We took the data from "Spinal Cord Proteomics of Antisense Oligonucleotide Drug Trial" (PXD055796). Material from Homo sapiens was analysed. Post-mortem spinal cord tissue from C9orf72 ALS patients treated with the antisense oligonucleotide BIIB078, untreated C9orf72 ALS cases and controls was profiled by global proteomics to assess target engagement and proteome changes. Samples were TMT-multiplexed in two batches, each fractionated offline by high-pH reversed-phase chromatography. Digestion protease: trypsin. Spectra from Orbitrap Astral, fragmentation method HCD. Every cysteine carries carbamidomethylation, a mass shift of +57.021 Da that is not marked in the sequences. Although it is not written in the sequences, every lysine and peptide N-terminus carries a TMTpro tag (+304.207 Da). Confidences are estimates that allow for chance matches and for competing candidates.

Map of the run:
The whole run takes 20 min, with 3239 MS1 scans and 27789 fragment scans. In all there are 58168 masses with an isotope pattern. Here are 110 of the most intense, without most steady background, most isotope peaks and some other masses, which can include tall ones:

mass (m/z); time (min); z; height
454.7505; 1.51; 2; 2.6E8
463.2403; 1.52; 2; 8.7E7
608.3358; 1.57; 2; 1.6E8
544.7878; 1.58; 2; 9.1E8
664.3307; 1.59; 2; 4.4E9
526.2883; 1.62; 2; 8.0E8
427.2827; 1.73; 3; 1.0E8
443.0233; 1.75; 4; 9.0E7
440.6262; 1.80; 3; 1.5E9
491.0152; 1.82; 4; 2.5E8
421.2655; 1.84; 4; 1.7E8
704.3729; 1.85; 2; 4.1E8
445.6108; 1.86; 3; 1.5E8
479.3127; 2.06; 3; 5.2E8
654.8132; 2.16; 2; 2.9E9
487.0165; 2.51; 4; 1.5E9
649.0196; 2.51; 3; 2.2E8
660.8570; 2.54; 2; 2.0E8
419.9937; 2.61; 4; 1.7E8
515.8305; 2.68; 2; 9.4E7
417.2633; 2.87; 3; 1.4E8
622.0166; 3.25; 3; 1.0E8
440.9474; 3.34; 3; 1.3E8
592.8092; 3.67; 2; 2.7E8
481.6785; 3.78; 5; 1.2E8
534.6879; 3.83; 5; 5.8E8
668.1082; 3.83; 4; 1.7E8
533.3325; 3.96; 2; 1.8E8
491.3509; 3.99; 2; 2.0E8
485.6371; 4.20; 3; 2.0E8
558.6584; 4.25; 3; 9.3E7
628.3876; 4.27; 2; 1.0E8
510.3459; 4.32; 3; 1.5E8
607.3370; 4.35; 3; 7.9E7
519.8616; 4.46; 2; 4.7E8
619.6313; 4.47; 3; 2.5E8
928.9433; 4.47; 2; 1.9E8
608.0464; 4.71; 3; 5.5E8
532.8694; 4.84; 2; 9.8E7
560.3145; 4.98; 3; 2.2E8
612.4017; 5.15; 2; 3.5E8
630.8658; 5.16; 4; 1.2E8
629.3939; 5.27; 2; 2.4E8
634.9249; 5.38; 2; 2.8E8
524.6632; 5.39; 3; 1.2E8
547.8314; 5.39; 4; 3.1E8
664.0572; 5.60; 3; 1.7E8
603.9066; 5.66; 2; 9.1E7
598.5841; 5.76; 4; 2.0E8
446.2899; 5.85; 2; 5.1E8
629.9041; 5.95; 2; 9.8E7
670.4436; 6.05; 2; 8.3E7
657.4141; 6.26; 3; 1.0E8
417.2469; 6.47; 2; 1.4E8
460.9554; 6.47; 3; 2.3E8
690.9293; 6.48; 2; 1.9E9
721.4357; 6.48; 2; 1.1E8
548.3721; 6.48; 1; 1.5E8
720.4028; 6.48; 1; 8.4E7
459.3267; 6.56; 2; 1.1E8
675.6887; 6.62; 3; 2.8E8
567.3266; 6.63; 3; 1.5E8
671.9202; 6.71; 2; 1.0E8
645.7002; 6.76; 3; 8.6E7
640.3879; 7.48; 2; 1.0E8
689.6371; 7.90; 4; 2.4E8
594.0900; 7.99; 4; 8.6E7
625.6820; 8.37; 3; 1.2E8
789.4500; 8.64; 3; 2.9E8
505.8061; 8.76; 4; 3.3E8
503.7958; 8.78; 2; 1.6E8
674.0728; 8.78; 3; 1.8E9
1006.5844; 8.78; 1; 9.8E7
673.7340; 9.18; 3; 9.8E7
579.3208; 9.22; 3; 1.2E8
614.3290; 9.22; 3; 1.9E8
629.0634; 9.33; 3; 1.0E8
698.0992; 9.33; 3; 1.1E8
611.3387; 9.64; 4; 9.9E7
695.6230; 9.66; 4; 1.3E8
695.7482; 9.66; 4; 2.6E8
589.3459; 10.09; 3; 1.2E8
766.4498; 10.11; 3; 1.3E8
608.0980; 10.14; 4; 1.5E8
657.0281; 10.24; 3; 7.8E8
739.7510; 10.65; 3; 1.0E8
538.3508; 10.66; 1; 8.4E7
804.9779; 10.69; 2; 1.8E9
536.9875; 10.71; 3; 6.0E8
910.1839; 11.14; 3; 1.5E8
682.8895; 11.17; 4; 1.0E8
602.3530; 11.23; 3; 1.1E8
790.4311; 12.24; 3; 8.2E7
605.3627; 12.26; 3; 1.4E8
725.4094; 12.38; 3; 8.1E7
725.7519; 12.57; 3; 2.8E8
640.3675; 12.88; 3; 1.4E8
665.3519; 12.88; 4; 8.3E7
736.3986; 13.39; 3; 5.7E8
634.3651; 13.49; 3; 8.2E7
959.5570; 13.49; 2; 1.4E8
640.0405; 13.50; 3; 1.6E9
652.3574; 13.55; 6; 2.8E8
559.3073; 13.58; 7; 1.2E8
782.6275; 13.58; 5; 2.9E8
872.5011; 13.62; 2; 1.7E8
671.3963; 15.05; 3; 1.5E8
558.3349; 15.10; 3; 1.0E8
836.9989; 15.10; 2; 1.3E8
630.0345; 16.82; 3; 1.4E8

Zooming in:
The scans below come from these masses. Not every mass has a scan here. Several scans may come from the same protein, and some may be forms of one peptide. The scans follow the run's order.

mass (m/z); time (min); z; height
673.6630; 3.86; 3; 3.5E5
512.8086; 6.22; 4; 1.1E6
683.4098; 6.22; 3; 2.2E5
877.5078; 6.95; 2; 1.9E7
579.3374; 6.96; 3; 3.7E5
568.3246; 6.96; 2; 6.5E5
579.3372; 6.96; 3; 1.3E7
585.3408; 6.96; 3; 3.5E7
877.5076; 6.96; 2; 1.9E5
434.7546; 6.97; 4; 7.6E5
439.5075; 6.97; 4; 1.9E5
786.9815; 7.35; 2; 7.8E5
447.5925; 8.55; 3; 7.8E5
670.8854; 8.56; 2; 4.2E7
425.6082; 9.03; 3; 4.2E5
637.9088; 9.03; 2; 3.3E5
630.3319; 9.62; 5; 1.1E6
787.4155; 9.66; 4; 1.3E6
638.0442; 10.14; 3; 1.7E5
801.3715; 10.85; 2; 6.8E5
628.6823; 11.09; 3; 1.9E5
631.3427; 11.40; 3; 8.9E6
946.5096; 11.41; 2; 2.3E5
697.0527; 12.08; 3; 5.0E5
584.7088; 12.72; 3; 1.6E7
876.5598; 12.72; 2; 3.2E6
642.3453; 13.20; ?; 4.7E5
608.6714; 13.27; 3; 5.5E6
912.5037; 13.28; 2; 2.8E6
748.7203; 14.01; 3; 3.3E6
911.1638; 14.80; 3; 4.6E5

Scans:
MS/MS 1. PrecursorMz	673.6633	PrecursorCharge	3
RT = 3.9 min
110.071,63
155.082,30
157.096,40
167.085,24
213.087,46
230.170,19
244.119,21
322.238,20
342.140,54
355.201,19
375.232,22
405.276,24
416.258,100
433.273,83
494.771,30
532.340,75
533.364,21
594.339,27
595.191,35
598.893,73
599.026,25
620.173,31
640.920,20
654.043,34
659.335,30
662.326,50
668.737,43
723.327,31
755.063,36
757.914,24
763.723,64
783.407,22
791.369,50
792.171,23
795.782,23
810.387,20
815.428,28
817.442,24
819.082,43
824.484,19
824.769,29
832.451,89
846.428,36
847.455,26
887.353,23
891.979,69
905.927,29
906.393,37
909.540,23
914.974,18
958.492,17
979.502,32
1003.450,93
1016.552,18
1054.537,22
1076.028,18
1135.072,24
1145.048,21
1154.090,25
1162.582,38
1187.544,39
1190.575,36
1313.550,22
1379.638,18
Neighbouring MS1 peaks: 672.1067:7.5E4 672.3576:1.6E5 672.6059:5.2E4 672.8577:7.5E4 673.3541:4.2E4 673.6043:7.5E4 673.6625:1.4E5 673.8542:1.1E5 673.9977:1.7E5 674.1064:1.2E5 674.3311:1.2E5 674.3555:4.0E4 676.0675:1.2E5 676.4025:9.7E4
Suggested sequence: QVQN[Deamidated]GPSPDEMDIQR (prob. 90%)
Interpreted peaks: a1 405.276, y3 416.258, b1 433.273, b2 532.340, y5 662.326, y6 791.369, b5-NH3 815.428, b5 832.451, y7 906.393, y8 1003.450, b7 1016.552, y10 1187.544

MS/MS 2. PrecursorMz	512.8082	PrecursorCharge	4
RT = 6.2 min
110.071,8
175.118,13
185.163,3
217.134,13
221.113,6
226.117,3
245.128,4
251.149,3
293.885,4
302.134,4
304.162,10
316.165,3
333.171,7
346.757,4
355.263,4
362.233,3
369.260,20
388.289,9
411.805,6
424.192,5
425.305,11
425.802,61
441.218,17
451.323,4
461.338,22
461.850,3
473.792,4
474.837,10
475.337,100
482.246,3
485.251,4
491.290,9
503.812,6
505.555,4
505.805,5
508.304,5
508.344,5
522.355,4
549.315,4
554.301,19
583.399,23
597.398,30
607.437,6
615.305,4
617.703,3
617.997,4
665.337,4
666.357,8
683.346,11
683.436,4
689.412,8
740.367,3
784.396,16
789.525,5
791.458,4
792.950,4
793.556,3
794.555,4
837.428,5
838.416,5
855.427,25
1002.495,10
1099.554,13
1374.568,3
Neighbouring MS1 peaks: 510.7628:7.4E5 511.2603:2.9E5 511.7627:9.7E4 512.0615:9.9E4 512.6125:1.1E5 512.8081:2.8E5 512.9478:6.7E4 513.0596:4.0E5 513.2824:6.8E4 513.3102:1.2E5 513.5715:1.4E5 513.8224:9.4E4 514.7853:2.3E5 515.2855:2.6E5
Suggested sequence: KLVPFATELHER (prob. 99%)
Interpreted peaks: immonium H 110.071, y1 175.118, PF-CO internal 217.134, y3(2+) 221.113, PF internal 245.128, LH internal 251.149, ATE internal 302.134, y2 304.162, PFA internal 316.165, y5-H2O(2+) 333.171, b1(2+) 369.260, y3-NH3 424.192, b2(2+) 425.802, y3 441.218, b3(2+) 475.337, parent-H2O(4+) 508.304, y4 554.301, b5(2+) 597.398, y5-H2O 665.337, y5 683.346, b7(2+) 683.436, y6 784.396, y7-H2O 837.428, y7 855.427, y8 1002.495, y9 1099.554

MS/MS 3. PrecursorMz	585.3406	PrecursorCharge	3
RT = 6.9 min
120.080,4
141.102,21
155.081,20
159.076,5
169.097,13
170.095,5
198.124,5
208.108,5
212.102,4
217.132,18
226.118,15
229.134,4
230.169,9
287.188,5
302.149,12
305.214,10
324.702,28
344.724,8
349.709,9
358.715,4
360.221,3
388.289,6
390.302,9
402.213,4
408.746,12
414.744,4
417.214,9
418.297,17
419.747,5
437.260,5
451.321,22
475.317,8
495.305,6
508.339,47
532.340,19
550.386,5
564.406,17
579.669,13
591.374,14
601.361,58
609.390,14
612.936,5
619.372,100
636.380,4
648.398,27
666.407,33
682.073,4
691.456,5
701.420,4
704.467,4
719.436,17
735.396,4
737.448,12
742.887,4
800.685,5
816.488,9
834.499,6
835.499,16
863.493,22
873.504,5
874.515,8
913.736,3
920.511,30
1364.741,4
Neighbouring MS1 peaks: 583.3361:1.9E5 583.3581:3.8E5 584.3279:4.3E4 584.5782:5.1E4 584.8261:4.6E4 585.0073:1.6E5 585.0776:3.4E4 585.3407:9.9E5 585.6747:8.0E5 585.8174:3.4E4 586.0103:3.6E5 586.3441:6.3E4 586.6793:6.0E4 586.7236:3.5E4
Suggested sequence: LGGSPFGPAGTGK (prob. 99%)
Interpreted peaks: immonium F 120.080, PA-CO internal 141.102, GP internal 155.081, GT internal 159.076, PA internal 169.097, GPA internal 226.118, PFG internal 302.149, tag ion 305.214, y4-H2O(2+) 324.702, y5-H2O(2+) 360.221, a1 390.302, y6-H2O(2+) 408.746, b1 418.297, y7-H2O(2+) 437.260, y1 451.321, b2 475.317, y2 508.339, b3 532.340, parent-NH3(3+) 579.669, y3-H2O 591.374, b4-H2O 601.361, y3 609.390, b4 619.372, y4-H2O 648.398, y4 666.407, y5-H2O 719.436, y5 737.448, y6-H2O 816.488, y6 834.499, a6 835.499, b6 863.493, y7-H2O 873.504, b7 920.511

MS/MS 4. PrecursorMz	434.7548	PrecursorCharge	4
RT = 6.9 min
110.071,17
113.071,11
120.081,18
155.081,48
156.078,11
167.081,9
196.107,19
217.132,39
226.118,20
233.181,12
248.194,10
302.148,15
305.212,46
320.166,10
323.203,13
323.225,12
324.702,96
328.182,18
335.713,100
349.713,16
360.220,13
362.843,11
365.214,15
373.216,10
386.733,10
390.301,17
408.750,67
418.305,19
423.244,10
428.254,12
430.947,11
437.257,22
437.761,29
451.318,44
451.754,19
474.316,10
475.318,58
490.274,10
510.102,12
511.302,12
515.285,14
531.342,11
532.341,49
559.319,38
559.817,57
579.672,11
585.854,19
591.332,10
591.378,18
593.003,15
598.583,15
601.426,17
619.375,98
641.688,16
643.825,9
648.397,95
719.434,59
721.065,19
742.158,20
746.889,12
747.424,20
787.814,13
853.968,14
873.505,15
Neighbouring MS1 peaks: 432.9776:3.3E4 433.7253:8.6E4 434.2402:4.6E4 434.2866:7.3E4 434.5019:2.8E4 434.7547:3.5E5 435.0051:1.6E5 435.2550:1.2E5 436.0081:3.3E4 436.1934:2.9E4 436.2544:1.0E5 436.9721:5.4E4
Compared with scan 3, the neutral mass is about 18.01 Da lighter. The peaks in common include scan 3's b2, b3, b4 and y1. Shifted by that mass: that scan's y3 to 591.378, y4 to 648.397, y5 to 719.434.
Suggested sequence: LGGSPFGPAGT[Dehydrated]GK (prob. 85%)
Interpreted peaks: immonium F 120.081, GP internal 155.081, GPA internal 226.118, PFG internal 302.148, tag ion 305.212, y4(2+) 324.702, y5(2+) 360.220, a1 390.301, y6(2+) 408.750, y7-H2O(2+) 428.254, y7(2+) 437.257, y1 451.318, b2 475.318, b3 532.341, y9(2+) 559.319, y3 591.378, b4 619.375, y4 648.397, y5 719.434, y7 873.505

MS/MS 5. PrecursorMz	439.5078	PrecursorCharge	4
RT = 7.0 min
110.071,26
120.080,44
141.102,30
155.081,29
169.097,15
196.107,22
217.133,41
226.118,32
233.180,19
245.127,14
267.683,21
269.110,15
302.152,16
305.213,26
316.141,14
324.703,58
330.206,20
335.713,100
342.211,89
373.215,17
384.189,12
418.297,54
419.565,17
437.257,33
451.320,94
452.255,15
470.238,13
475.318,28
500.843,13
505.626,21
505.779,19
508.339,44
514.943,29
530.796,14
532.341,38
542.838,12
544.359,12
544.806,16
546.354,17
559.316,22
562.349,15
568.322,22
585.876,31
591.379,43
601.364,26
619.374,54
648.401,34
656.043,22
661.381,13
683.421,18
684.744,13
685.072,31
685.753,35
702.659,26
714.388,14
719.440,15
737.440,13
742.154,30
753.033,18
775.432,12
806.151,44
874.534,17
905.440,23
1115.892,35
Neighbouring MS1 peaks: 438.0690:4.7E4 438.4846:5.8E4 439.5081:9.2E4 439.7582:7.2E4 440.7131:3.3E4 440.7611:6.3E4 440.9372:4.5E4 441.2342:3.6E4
Suggested sequence: LGGSPFGPAGTGK isolated at M+1 (prob. 99%)
Interpreted peaks: immonium F 120.080, GPA internal 226.118, tag ion 305.213, y4-H2O(2+) 324.703, PAGTG internal 384.189, b1 418.297, y7-H2O(2+) 437.257, y1 451.320, PFGPA internal 470.238, b2 475.318, y2 508.339, b3 532.341, y9-H2O(2+) 559.316, y9(2+) 568.322, y3-H2O 591.379, b4-H2O 601.364, b4 619.374, y4-H2O 648.401, y5-H2O 719.440, y5 737.440

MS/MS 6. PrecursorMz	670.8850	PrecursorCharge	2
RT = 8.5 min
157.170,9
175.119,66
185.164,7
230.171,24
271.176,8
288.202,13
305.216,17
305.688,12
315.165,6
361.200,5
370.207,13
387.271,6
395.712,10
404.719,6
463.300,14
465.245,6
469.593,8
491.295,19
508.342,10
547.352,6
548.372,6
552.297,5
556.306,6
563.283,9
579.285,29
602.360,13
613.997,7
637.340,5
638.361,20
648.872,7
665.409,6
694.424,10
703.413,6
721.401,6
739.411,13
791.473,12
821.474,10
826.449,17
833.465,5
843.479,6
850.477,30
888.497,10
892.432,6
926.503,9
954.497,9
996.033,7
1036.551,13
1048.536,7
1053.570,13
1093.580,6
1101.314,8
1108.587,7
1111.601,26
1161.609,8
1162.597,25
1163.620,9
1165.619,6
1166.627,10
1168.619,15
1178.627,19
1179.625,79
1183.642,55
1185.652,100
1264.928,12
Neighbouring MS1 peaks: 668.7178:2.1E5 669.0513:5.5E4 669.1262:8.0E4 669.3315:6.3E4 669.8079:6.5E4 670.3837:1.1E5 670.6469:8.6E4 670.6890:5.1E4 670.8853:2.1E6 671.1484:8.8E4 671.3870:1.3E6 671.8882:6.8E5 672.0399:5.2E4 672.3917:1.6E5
Suggested sequence: WFTSQVIR (prob. 99%)
Interpreted peaks: y1 175.119, y2-NH3 271.176, y2 288.202, tag ion 305.216, SQV internal 315.165, y3 387.271, a1 463.300, b1 491.295, y5 602.360, b2 638.361, y6 703.413, b3-H2O 721.401, b3 739.411, b4 826.449, y7 850.477, a5 926.503, b5 954.497, b6-NH3 1036.551, b6 1053.570

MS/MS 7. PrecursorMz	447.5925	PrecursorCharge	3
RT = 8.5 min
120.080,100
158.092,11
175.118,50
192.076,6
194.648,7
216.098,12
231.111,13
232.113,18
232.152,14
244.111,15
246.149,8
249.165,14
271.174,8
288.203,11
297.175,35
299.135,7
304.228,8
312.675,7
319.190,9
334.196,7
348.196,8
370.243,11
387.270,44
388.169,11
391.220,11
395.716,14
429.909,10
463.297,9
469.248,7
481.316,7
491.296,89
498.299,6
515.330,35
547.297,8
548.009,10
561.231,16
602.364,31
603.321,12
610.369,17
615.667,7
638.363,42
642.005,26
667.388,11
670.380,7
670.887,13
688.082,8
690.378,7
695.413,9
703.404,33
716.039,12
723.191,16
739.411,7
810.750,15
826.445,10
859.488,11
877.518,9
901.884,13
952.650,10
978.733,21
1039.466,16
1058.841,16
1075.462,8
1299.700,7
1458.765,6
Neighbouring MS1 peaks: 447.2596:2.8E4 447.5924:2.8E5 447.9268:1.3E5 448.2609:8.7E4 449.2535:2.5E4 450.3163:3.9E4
The same neutral mass as scan 6, in a different charge state and at about the same time. The peaks in common include that scan's b2, b3, b4, y1, y2, y3, y5 and y6.
Suggested sequence: WFTSQVIR (prob. 99%)
Interpreted peaks: immonium F 120.080, y1-NH3 158.092, y1 175.118, SQ internal 216.098, y2-NH3 271.174, y2 288.203, y3-NH3 370.243, y3 387.270, a1 463.297, b1 491.296, y4-NH3 498.299, y4 515.330, y5 602.364, a2 610.369, b2 638.363, parent(2+) 670.887, y6 703.404, b3 739.411, b4 826.445

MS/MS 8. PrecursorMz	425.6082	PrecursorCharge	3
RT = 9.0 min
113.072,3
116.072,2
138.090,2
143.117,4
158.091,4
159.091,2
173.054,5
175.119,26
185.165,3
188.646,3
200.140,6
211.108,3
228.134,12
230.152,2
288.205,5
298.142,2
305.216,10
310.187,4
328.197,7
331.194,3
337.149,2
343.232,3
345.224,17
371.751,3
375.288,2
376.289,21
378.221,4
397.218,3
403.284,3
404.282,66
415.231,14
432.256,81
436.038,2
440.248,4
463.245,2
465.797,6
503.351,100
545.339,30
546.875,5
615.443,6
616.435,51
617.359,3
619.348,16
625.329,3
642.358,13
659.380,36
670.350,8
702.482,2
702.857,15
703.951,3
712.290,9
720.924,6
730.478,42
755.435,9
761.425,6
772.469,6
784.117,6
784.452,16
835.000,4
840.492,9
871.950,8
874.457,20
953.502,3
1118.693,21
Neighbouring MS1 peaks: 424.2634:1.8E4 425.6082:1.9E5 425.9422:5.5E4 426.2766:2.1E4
Suggested sequence: VVINISGLR (prob. 99%)
Interpreted peaks: y1-NH3 158.091, y1 175.119, IN-CO internal 200.140, IN internal 228.134, y2 288.205, tag ion 305.216, y3-NH3 328.197, y3 345.224, a1 376.289, y7-NH3(2+) 378.221, b1 404.282, y4-NH3 415.231, y4 432.256, b2 503.351, y5 545.339, b3 616.435, y6-NH3 642.358, y6 659.380, a4 702.482, b4 730.478, y7-NH3 755.435, y7 772.469

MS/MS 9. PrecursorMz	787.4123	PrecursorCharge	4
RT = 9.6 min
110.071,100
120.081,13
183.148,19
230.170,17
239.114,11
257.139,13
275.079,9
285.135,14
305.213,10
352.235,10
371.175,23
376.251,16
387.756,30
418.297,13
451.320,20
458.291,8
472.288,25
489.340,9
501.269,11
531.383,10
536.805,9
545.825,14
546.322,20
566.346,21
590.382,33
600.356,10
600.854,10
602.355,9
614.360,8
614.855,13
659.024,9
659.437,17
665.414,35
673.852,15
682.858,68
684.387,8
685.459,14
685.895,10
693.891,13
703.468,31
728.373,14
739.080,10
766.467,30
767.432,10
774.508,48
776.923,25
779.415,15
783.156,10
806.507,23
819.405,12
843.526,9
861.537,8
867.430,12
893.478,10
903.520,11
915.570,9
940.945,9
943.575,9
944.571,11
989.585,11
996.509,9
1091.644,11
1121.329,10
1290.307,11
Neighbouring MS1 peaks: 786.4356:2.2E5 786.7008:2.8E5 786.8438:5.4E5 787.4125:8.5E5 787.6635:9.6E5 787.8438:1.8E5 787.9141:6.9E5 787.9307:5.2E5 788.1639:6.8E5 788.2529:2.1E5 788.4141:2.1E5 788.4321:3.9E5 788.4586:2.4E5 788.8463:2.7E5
Suggested sequence: LIQFHFHWGSLDGQGSEHTVDK (prob. 99%)
Interpreted peaks: immonium H 110.071, immonium F 120.081, tag ion 305.213, b1 418.297, y1 451.320, b5(2+) 472.288, b2 531.383, b6(2+) 545.825, y2 566.346, b7(2+) 614.360, b3 659.437, y3 665.414, y4 766.467, b10(2+) 779.415, parent-NH3(4+) 783.156, b4 806.507, y14(2+) 867.430, b12(2+) 893.478, y5 903.520, a5 915.570, b5 943.575, b5+i 944.571

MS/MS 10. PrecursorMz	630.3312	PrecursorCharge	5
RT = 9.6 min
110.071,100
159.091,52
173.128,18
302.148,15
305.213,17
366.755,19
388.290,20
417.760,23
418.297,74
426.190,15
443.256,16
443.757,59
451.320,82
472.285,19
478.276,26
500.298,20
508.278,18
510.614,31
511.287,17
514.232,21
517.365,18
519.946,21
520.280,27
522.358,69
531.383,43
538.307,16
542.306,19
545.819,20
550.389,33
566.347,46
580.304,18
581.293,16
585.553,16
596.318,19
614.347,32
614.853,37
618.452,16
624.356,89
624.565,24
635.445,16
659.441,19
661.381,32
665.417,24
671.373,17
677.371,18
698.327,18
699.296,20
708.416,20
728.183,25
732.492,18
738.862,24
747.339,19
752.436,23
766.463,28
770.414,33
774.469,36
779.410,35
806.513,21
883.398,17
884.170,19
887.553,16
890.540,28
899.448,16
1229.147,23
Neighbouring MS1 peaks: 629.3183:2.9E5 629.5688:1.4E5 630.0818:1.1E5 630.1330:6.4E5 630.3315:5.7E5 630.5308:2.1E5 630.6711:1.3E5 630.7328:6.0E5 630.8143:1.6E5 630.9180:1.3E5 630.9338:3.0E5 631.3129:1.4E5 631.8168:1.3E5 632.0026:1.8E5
Suggested sequence: LIQFHFHWGSLDGQGSEHTVDK isolated at M+1 (prob. 99%)
Interpreted peaks: immonium H 110.071, immonium W 159.091, tag ion 305.213, b1 418.297, y5-H2O(2+) 443.256, y5-NH3(2+) 443.757, y1 451.320, b5(2+) 472.285, y6-NH3(2+) 508.278, b10(3+) 519.946, b10(3+)+i 520.280, b2 531.383, b6(2+) 545.819, y2 566.347, y8-NH3(2+) 580.304, b7(2+) 614.347, b7(2+)+i 614.853, b3 659.441, y3 665.417, y11(2+) 738.862, y4 766.463, b10-H2O(2+) 770.414, b10(2+) 779.410, b4 806.513, b21(3+) 899.448

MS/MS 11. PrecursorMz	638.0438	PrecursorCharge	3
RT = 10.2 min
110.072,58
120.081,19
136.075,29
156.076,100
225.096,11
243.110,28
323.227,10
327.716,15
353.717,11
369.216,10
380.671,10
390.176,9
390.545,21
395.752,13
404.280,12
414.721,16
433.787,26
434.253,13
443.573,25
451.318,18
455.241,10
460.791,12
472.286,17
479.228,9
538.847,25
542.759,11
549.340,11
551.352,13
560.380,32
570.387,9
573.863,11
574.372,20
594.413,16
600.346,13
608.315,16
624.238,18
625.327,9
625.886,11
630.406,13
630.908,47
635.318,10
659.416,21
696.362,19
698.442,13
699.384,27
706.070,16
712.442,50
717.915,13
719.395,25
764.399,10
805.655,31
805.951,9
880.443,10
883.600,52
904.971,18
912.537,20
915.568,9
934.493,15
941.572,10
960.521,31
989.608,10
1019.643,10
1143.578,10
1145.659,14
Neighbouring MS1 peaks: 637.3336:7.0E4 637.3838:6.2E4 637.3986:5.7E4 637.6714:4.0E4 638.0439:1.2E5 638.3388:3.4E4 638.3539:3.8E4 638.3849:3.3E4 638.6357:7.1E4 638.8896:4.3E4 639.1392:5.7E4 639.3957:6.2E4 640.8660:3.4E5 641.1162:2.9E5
Suggested sequence: EKPLALYVFSH (prob. 99%)
Interpreted peaks: immonium H 110.072, immonium F 120.081, immonium Y 136.075, y1 156.076, y2-H2O 225.096, y2 243.110, y3 390.176, b2(2+) 433.787, b1 434.253, b4(2+) 538.847, b5(2+) 574.372, b6(2+) 630.908, b7(2+) 712.442

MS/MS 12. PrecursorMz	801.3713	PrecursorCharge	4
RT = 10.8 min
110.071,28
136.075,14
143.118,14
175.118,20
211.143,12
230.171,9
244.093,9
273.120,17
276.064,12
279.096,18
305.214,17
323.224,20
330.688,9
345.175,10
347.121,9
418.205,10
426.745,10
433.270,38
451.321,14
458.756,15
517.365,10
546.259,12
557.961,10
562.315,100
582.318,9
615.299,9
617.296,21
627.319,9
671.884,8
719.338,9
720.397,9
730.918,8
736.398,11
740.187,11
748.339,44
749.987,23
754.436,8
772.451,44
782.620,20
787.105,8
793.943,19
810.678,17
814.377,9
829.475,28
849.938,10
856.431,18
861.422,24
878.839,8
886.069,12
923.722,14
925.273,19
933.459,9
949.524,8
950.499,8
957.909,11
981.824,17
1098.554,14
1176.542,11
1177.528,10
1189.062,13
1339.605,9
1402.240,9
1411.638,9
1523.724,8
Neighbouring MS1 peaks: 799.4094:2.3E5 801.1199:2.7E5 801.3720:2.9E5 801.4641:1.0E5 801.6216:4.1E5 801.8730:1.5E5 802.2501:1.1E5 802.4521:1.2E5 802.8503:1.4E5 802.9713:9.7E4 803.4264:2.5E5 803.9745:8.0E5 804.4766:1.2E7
Suggested sequence: QEPLGSDSEGVN[Deamidated]CLAYDEAIMAQQDR isolated at M+1 (prob. 90%)
Interpreted peaks: immonium Y 136.075, y1 175.118, PL internal 211.143, QD internal 244.093, y2-NH3 273.120, N[Deamidated]C internal 276.064, YD internal 279.096, tag ion 305.214, GSDS internal 347.121, y3 418.205, b1 433.270, y4 546.259, b2 562.315, y5 617.296, y6 748.339, b4-H2O 754.436, b4 772.451, b5 829.475, y7 861.422, y10 1176.542, y11 1339.605, y13 1523.724

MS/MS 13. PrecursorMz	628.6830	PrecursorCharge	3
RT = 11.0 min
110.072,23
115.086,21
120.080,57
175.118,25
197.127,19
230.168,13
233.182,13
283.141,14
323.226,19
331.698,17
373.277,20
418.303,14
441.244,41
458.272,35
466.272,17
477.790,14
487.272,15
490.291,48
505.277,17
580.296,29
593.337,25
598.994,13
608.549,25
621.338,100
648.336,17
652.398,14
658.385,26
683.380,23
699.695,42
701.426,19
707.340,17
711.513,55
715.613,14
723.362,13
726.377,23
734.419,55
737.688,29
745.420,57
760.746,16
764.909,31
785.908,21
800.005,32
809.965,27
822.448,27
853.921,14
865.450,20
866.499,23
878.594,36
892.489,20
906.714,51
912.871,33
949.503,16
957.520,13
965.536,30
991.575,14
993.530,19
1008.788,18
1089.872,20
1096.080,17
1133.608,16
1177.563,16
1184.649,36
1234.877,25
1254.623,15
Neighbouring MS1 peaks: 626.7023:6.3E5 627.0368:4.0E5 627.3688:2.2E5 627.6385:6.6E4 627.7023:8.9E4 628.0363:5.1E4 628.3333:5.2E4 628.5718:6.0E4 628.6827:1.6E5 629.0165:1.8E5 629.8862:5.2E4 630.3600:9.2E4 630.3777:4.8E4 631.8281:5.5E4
Suggested sequence: ANMLRTFSSIPVSR isolated at M+1 (prob. 90%)
Interpreted peaks: immonium F 120.080, y1 175.118, y4-NH3 441.244, y4 458.272, b2 490.291, a3 593.337, b3 621.338, b9-NH3(2+) 648.336, y6 658.385, b4 734.419, y7 745.420, y8 892.489, b6 991.575, y9 993.530

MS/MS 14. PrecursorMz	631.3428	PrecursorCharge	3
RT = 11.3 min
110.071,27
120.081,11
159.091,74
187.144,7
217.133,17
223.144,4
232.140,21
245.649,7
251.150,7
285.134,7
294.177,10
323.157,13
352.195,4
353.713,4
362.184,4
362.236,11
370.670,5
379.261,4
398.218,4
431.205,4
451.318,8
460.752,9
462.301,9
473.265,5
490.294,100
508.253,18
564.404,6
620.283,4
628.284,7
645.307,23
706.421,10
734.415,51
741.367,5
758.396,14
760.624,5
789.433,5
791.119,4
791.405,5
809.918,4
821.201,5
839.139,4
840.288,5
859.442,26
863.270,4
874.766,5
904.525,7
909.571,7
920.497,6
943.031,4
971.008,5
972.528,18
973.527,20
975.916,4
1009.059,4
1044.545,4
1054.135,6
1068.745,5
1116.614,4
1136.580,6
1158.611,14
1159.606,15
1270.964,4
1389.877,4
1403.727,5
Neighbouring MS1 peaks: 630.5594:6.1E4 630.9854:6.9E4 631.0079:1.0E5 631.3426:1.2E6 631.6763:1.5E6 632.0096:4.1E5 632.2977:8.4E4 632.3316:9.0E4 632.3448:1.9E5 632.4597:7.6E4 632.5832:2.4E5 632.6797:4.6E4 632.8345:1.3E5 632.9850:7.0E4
Suggested sequence: GQPFWLTLHFEGR (prob. 99%)
Interpreted peaks: immonium H 110.071, immonium F 120.081, immonium W 159.091, y2 232.140, LH internal 251.150, HF internal 285.134, y5(2+) 323.157, b1 362.236, LHF internal 398.218, PFW internal 431.205, a2 462.301, b2-NH3 473.265, b2 490.294, y4 508.253, y5-NH3 628.284, y5 645.307, a4 706.421, b4 734.415, y6-NH3 741.367, y6 758.396, y7 859.442, b5 920.497, y8 972.528, y8+i 973.527, b7-H2O 1116.614, y9 1158.611, y9+i 1159.606

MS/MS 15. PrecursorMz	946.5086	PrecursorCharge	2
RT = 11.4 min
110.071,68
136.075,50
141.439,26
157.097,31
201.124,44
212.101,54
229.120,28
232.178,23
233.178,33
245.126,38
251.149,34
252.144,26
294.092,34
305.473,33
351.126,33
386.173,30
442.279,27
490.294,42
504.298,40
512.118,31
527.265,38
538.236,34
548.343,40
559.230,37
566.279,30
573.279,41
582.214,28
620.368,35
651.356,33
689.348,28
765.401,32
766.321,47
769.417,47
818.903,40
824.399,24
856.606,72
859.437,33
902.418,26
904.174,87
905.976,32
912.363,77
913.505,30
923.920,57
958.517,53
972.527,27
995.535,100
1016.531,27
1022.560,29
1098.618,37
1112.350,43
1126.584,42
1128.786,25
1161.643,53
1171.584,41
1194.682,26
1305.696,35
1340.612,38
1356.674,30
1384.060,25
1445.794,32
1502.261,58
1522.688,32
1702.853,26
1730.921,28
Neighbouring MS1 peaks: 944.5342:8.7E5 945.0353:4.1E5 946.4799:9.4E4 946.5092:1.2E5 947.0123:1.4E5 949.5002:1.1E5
Same neutral mass as scan 14, at another charge and at about the same time. Recurring here: scan 14's b2, y7 and y8.
Suggested sequence: GQPFWLTLHFEGR (prob. 90%)
Interpreted peaks: immonium H 110.071, b2 490.294, y7 859.437, y8 972.527, y10 1305.696

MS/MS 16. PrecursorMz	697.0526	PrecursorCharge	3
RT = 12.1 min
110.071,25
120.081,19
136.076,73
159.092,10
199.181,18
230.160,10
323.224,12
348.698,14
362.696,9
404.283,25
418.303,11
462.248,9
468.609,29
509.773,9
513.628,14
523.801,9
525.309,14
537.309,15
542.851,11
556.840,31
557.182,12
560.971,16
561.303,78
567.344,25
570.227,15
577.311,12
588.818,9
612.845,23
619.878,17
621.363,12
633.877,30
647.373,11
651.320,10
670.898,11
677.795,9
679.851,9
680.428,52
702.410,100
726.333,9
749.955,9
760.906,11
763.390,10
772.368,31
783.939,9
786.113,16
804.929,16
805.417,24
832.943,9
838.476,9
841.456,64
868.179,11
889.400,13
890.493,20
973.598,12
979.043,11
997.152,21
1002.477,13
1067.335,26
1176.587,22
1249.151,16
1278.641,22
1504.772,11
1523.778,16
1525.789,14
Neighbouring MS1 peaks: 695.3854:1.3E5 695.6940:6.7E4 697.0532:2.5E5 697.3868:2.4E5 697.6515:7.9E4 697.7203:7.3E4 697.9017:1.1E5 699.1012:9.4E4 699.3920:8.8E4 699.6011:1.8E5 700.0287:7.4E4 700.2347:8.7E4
Suggested sequence: VYLLYRPGHYDILY (prob. 99%)
Interpreted peaks: immonium H 110.071, immonium Y 136.076, b1 404.283, b6(2+) 556.840, b2 567.344, PGHYD internal 570.227, b8(2+) 633.877, b3 680.428, b9(2+) 702.410, b10(2+) 783.939, b11-NH3(2+) 832.943, b11(2+) 841.456, y10-H2O 1278.641, y12-H2O 1504.772

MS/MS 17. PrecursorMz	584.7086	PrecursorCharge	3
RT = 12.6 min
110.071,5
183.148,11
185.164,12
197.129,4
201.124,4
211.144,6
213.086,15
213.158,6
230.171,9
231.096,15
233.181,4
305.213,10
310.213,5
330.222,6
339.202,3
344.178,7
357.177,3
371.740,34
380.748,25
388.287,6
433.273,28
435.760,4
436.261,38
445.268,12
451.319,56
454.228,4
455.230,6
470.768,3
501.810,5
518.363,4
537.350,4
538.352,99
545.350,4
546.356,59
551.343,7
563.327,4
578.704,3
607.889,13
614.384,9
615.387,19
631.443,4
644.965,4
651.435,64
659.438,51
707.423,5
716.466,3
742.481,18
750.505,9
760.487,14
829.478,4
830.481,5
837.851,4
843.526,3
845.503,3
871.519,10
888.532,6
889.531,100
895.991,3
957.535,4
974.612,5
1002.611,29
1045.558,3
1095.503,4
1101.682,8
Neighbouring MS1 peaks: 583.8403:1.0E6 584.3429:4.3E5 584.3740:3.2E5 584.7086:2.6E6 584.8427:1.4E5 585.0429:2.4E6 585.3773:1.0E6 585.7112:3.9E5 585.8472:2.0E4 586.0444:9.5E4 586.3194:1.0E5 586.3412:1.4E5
Suggested sequence: QLITELVISK (prob. 99%)
Interpreted peaks: LV-CO internal 185.164, IS internal 201.124, TE-H2O internal 213.086, LV internal 213.158, TE internal 231.096, tag ion 305.213, ITE internal 344.178, b1 433.273, y1 451.319, a2 518.363, y2 538.352, b2 546.356, parent-H2O(3+) 578.704, a3 631.443, y3 651.435, b3 659.438, b4-H2O 742.481, y4 750.505, b4 760.487, b5-H2O 871.519, b5 889.531, y6-H2O 974.612, b6 1002.611, b7 1101.682

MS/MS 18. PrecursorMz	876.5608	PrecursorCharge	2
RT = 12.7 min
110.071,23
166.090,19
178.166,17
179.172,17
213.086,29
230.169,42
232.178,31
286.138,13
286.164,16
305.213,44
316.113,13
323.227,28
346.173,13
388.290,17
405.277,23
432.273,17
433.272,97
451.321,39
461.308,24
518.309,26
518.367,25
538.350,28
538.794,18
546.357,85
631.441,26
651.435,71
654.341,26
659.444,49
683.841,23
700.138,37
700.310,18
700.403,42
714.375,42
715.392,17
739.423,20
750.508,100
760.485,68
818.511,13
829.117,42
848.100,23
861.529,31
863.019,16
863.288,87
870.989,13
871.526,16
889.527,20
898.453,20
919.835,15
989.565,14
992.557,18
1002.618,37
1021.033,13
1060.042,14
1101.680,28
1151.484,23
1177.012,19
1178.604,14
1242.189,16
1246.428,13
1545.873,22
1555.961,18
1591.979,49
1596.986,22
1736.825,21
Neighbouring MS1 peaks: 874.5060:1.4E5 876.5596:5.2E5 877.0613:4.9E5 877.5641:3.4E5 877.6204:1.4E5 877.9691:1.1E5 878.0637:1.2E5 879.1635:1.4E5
The same neutral mass as scan 17, at another charge and at about the same time. Shared peaks include that scan's b4, b5, b6, b7, y1, y2, y3 and y4.
Suggested sequence: QLITELVISK (prob. 99%)
Interpreted peaks: tag ion 305.213, a1 405.277, b1 433.272, y1 451.321, a2 518.367, y2 538.350, b2 546.357, a3 631.441, y3 651.435, b3 659.444, y4 750.508, b4 760.485, b5-H2O 871.526, b5 889.527, b6 1002.618, b7 1101.680

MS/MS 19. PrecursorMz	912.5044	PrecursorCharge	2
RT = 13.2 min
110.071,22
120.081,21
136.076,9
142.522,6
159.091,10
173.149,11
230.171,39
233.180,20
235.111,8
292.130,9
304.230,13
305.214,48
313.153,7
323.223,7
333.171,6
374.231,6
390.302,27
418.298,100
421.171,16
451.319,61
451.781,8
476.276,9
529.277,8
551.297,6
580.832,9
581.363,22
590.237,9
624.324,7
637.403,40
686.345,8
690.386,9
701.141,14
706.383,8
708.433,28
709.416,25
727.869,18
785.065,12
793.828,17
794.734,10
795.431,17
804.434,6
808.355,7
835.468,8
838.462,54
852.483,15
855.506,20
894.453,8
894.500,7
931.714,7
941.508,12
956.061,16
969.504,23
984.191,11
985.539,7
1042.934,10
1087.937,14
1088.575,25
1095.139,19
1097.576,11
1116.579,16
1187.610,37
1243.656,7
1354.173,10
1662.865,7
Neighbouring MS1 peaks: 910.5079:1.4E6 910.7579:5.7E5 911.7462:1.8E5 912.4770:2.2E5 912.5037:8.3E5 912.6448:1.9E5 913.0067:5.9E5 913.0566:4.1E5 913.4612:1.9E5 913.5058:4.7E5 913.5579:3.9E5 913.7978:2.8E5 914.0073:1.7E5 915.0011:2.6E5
Suggested sequence: LYQEMFAWK (prob. 99%)
Interpreted peaks: immonium F 120.081, immonium Y 136.076, immonium W 159.091, YQ internal 292.130, tag ion 305.214, a1 390.302, b1 418.298, YQE internal 421.171, y1 451.319, b2 581.363, y2 637.403, y3 708.433, b3 709.416, b4 838.462, y4 855.506, a5 941.508, b5 969.504, a6 1088.575, y6-H2O 1097.576, b6 1116.579, b7 1187.610, y7 1243.656

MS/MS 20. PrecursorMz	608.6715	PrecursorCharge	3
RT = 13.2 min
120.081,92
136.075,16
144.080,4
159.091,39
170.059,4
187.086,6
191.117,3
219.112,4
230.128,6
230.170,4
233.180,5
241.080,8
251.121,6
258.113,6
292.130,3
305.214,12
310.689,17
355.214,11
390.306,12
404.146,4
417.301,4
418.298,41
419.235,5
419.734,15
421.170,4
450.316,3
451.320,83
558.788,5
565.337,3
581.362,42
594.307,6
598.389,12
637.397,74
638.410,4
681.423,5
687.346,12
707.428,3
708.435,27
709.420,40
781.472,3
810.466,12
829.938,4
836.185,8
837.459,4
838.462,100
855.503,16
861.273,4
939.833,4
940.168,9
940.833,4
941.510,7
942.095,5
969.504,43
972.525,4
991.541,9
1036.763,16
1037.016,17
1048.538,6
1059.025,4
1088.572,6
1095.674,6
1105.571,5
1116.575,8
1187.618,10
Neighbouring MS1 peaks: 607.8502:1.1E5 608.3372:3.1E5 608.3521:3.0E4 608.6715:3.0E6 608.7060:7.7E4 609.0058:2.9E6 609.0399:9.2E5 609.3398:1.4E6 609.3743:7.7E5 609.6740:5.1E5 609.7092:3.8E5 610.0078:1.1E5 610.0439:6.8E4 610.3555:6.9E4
The same neutral mass as scan 19, at another charge and at about the same time. Shared peaks include that scan's b4, b5, b6, b7, y1, y2, y3 and y4.
Suggested sequence: LYQEMFAWK (prob. 99%)
Interpreted peaks: immonium F 120.081, immonium Y 136.075, immonium W 159.091, FA-CO internal 191.117, FA internal 219.112, YQ internal 292.130, tag ion 305.214, y2-NH3(2+) 310.689, a1 390.306, b1 418.298, YQE internal 421.170, y1 451.320, b2 581.362, y2 637.397, a3 681.423, y3 708.435, b3 709.420, a4 810.466, b4 838.462, y4 855.503, a5 941.510, b5 969.504, a6 1088.572, b6 1116.575, b7 1187.618

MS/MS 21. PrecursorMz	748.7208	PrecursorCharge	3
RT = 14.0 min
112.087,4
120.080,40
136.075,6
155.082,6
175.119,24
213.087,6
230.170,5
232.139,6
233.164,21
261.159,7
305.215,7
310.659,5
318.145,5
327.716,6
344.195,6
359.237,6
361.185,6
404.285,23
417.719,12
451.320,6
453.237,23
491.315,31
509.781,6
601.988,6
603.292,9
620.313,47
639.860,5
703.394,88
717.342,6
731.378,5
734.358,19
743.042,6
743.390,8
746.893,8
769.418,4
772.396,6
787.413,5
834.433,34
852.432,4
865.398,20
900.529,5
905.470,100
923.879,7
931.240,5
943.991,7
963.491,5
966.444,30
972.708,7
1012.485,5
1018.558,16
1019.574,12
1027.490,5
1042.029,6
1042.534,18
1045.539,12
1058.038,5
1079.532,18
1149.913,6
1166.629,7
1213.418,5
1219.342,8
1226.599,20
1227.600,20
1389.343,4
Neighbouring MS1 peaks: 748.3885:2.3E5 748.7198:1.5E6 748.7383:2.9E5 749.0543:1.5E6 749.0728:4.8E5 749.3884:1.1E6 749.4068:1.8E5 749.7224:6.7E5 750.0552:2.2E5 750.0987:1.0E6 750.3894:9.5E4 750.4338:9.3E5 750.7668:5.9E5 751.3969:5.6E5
Suggested sequence: VSPDMAIFITMNPGYAGR (prob. 99%)
Interpreted peaks: immonium R-NH3 112.087, immonium F 120.080, immonium Y 136.075, PG internal 155.082, y1 175.119, PD internal 213.087, y2 232.139, IF-CO internal 233.164, IF internal 261.159, tag ion 305.215, y6(2+) 310.659, PGY internal 318.145, b1 404.285, b2 491.315, y6-NH3 603.292, y6 620.313, b4 703.394, y7 734.358, parent-NH3(3+) 743.042, b5 834.433, y8 865.398, b6 905.470, y9 966.444, b7 1018.558, y10 1079.532, y11 1226.599, y11+i 1227.600

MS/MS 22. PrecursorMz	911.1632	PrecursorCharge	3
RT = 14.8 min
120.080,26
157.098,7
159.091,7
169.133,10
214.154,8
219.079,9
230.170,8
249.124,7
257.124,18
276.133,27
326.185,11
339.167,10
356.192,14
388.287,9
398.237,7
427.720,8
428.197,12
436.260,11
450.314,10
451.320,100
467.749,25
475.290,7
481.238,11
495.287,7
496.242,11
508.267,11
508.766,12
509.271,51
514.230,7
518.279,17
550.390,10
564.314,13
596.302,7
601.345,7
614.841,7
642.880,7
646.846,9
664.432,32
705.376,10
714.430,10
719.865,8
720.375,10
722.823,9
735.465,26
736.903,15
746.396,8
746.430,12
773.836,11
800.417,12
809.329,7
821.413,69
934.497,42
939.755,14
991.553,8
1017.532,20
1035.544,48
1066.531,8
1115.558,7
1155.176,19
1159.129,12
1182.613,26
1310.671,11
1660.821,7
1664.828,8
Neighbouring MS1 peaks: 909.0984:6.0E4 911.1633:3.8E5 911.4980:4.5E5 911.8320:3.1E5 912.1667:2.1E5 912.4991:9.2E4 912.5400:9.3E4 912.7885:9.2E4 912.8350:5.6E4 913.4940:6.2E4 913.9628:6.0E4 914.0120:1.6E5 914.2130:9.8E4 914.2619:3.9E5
Suggested sequence: MQQEITFQQVMSQIANVK (prob. 99%)
Interpreted peaks: immonium F 120.080, MS internal 219.079, TF internal 249.124, QQ internal 257.124, FQ internal 276.133, QQV internal 356.192, IANV internal 398.237, b1 436.260, y1 451.320, y2 550.390, b2 564.314, y3 664.432, y4 735.465, b4 821.413, b5 934.497, b6-H2O 1017.532, b6 1035.544, b7 1182.613, b8 1310.671

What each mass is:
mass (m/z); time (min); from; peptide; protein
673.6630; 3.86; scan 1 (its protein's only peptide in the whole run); QVQN[Deamidated]GPSPDEMDIQR; EVL (rests on one peptide)
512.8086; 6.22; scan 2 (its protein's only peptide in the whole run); KLVPFATELHER; APOA4 (rests on one peptide)
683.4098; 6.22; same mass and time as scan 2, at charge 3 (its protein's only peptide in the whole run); KLVPFATELHER; APOA4 (rests on one peptide)
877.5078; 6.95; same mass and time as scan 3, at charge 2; LGGSPFGPAGTGK; DYNC1H1
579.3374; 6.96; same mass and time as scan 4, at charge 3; LGGSPFGPAGT[Dehydrated]GK; DYNC1H1
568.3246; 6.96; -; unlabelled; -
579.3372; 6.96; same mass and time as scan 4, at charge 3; LGGSPFGPAGT[Dehydrated]GK; DYNC1H1
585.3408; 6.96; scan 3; LGGSPFGPAGTGK; DYNC1H1
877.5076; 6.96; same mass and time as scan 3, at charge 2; LGGSPFGPAGTGK; DYNC1H1
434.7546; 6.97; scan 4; LGGSPFGPAGT[Dehydrated]GK; DYNC1H1
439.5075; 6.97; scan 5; LGGSPFGPAGTGK isolated at M+1; DYNC1H1
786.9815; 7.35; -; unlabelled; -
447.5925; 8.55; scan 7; WFTSQVIR; DYNC1H1
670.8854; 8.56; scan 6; WFTSQVIR; DYNC1H1
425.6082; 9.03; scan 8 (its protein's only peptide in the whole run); VVINISGLR; KCNA1 (or a close relative) (rests on one peptide)
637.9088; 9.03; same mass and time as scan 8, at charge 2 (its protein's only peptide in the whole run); VVINISGLR; KCNA1 (or a close relative) (rests on one peptide)
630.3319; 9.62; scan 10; LIQFHFHWGSLDGQGSEHTVDK isolated at M+1; CA2
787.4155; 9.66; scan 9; LIQFHFHWGSLDGQGSEHTVDK; CA2
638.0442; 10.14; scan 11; EKPLALYVFSH; ALDH3A2
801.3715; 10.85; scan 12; QEPLGSDSEGVN[Deamidated]CLAYDEAIMAQQDR isolated at M+1; OTUB1
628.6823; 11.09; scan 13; ANMLRTFSSIPVSR isolated at M+1; DYNC1H1
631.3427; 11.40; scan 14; GQPFWLTLHFEGR; TGM2
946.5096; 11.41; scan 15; GQPFWLTLHFEGR; TGM2
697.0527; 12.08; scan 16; VYLLYRPGHYDILY; OTUB1
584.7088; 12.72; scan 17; QLITELVISK; SYN2
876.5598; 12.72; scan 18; QLITELVISK; SYN2
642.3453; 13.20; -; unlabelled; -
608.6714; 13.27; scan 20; LYQEMFAWK; DYNC1H1
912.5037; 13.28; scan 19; LYQEMFAWK; DYNC1H1
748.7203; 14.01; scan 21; VSPDMAIFITMNPGYAGR; DYNC1H1
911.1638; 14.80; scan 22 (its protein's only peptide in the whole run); MQQEITFQQVMSQIANVK; MCUR1 (rests on one peptide)

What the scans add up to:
- Scans 3, 4, 5, 6, 7, 13, 19, 20 and 21: 5 peptides of Cytoplasmic dynein 1 heavy chain 1 (DYNC1H1, Q14204). These scans cover residues 982-990, 1900-1912, 2008-2025, 3053-3060 and 4155-4168 of its 4646 residues.
- Scans 12 and 16: 2 peptides of Ubiquitin thioesterase OTUB1 (OTUB1, Q96FW1). These scans cover residues 11-36 and 257-270 of its 271 residues.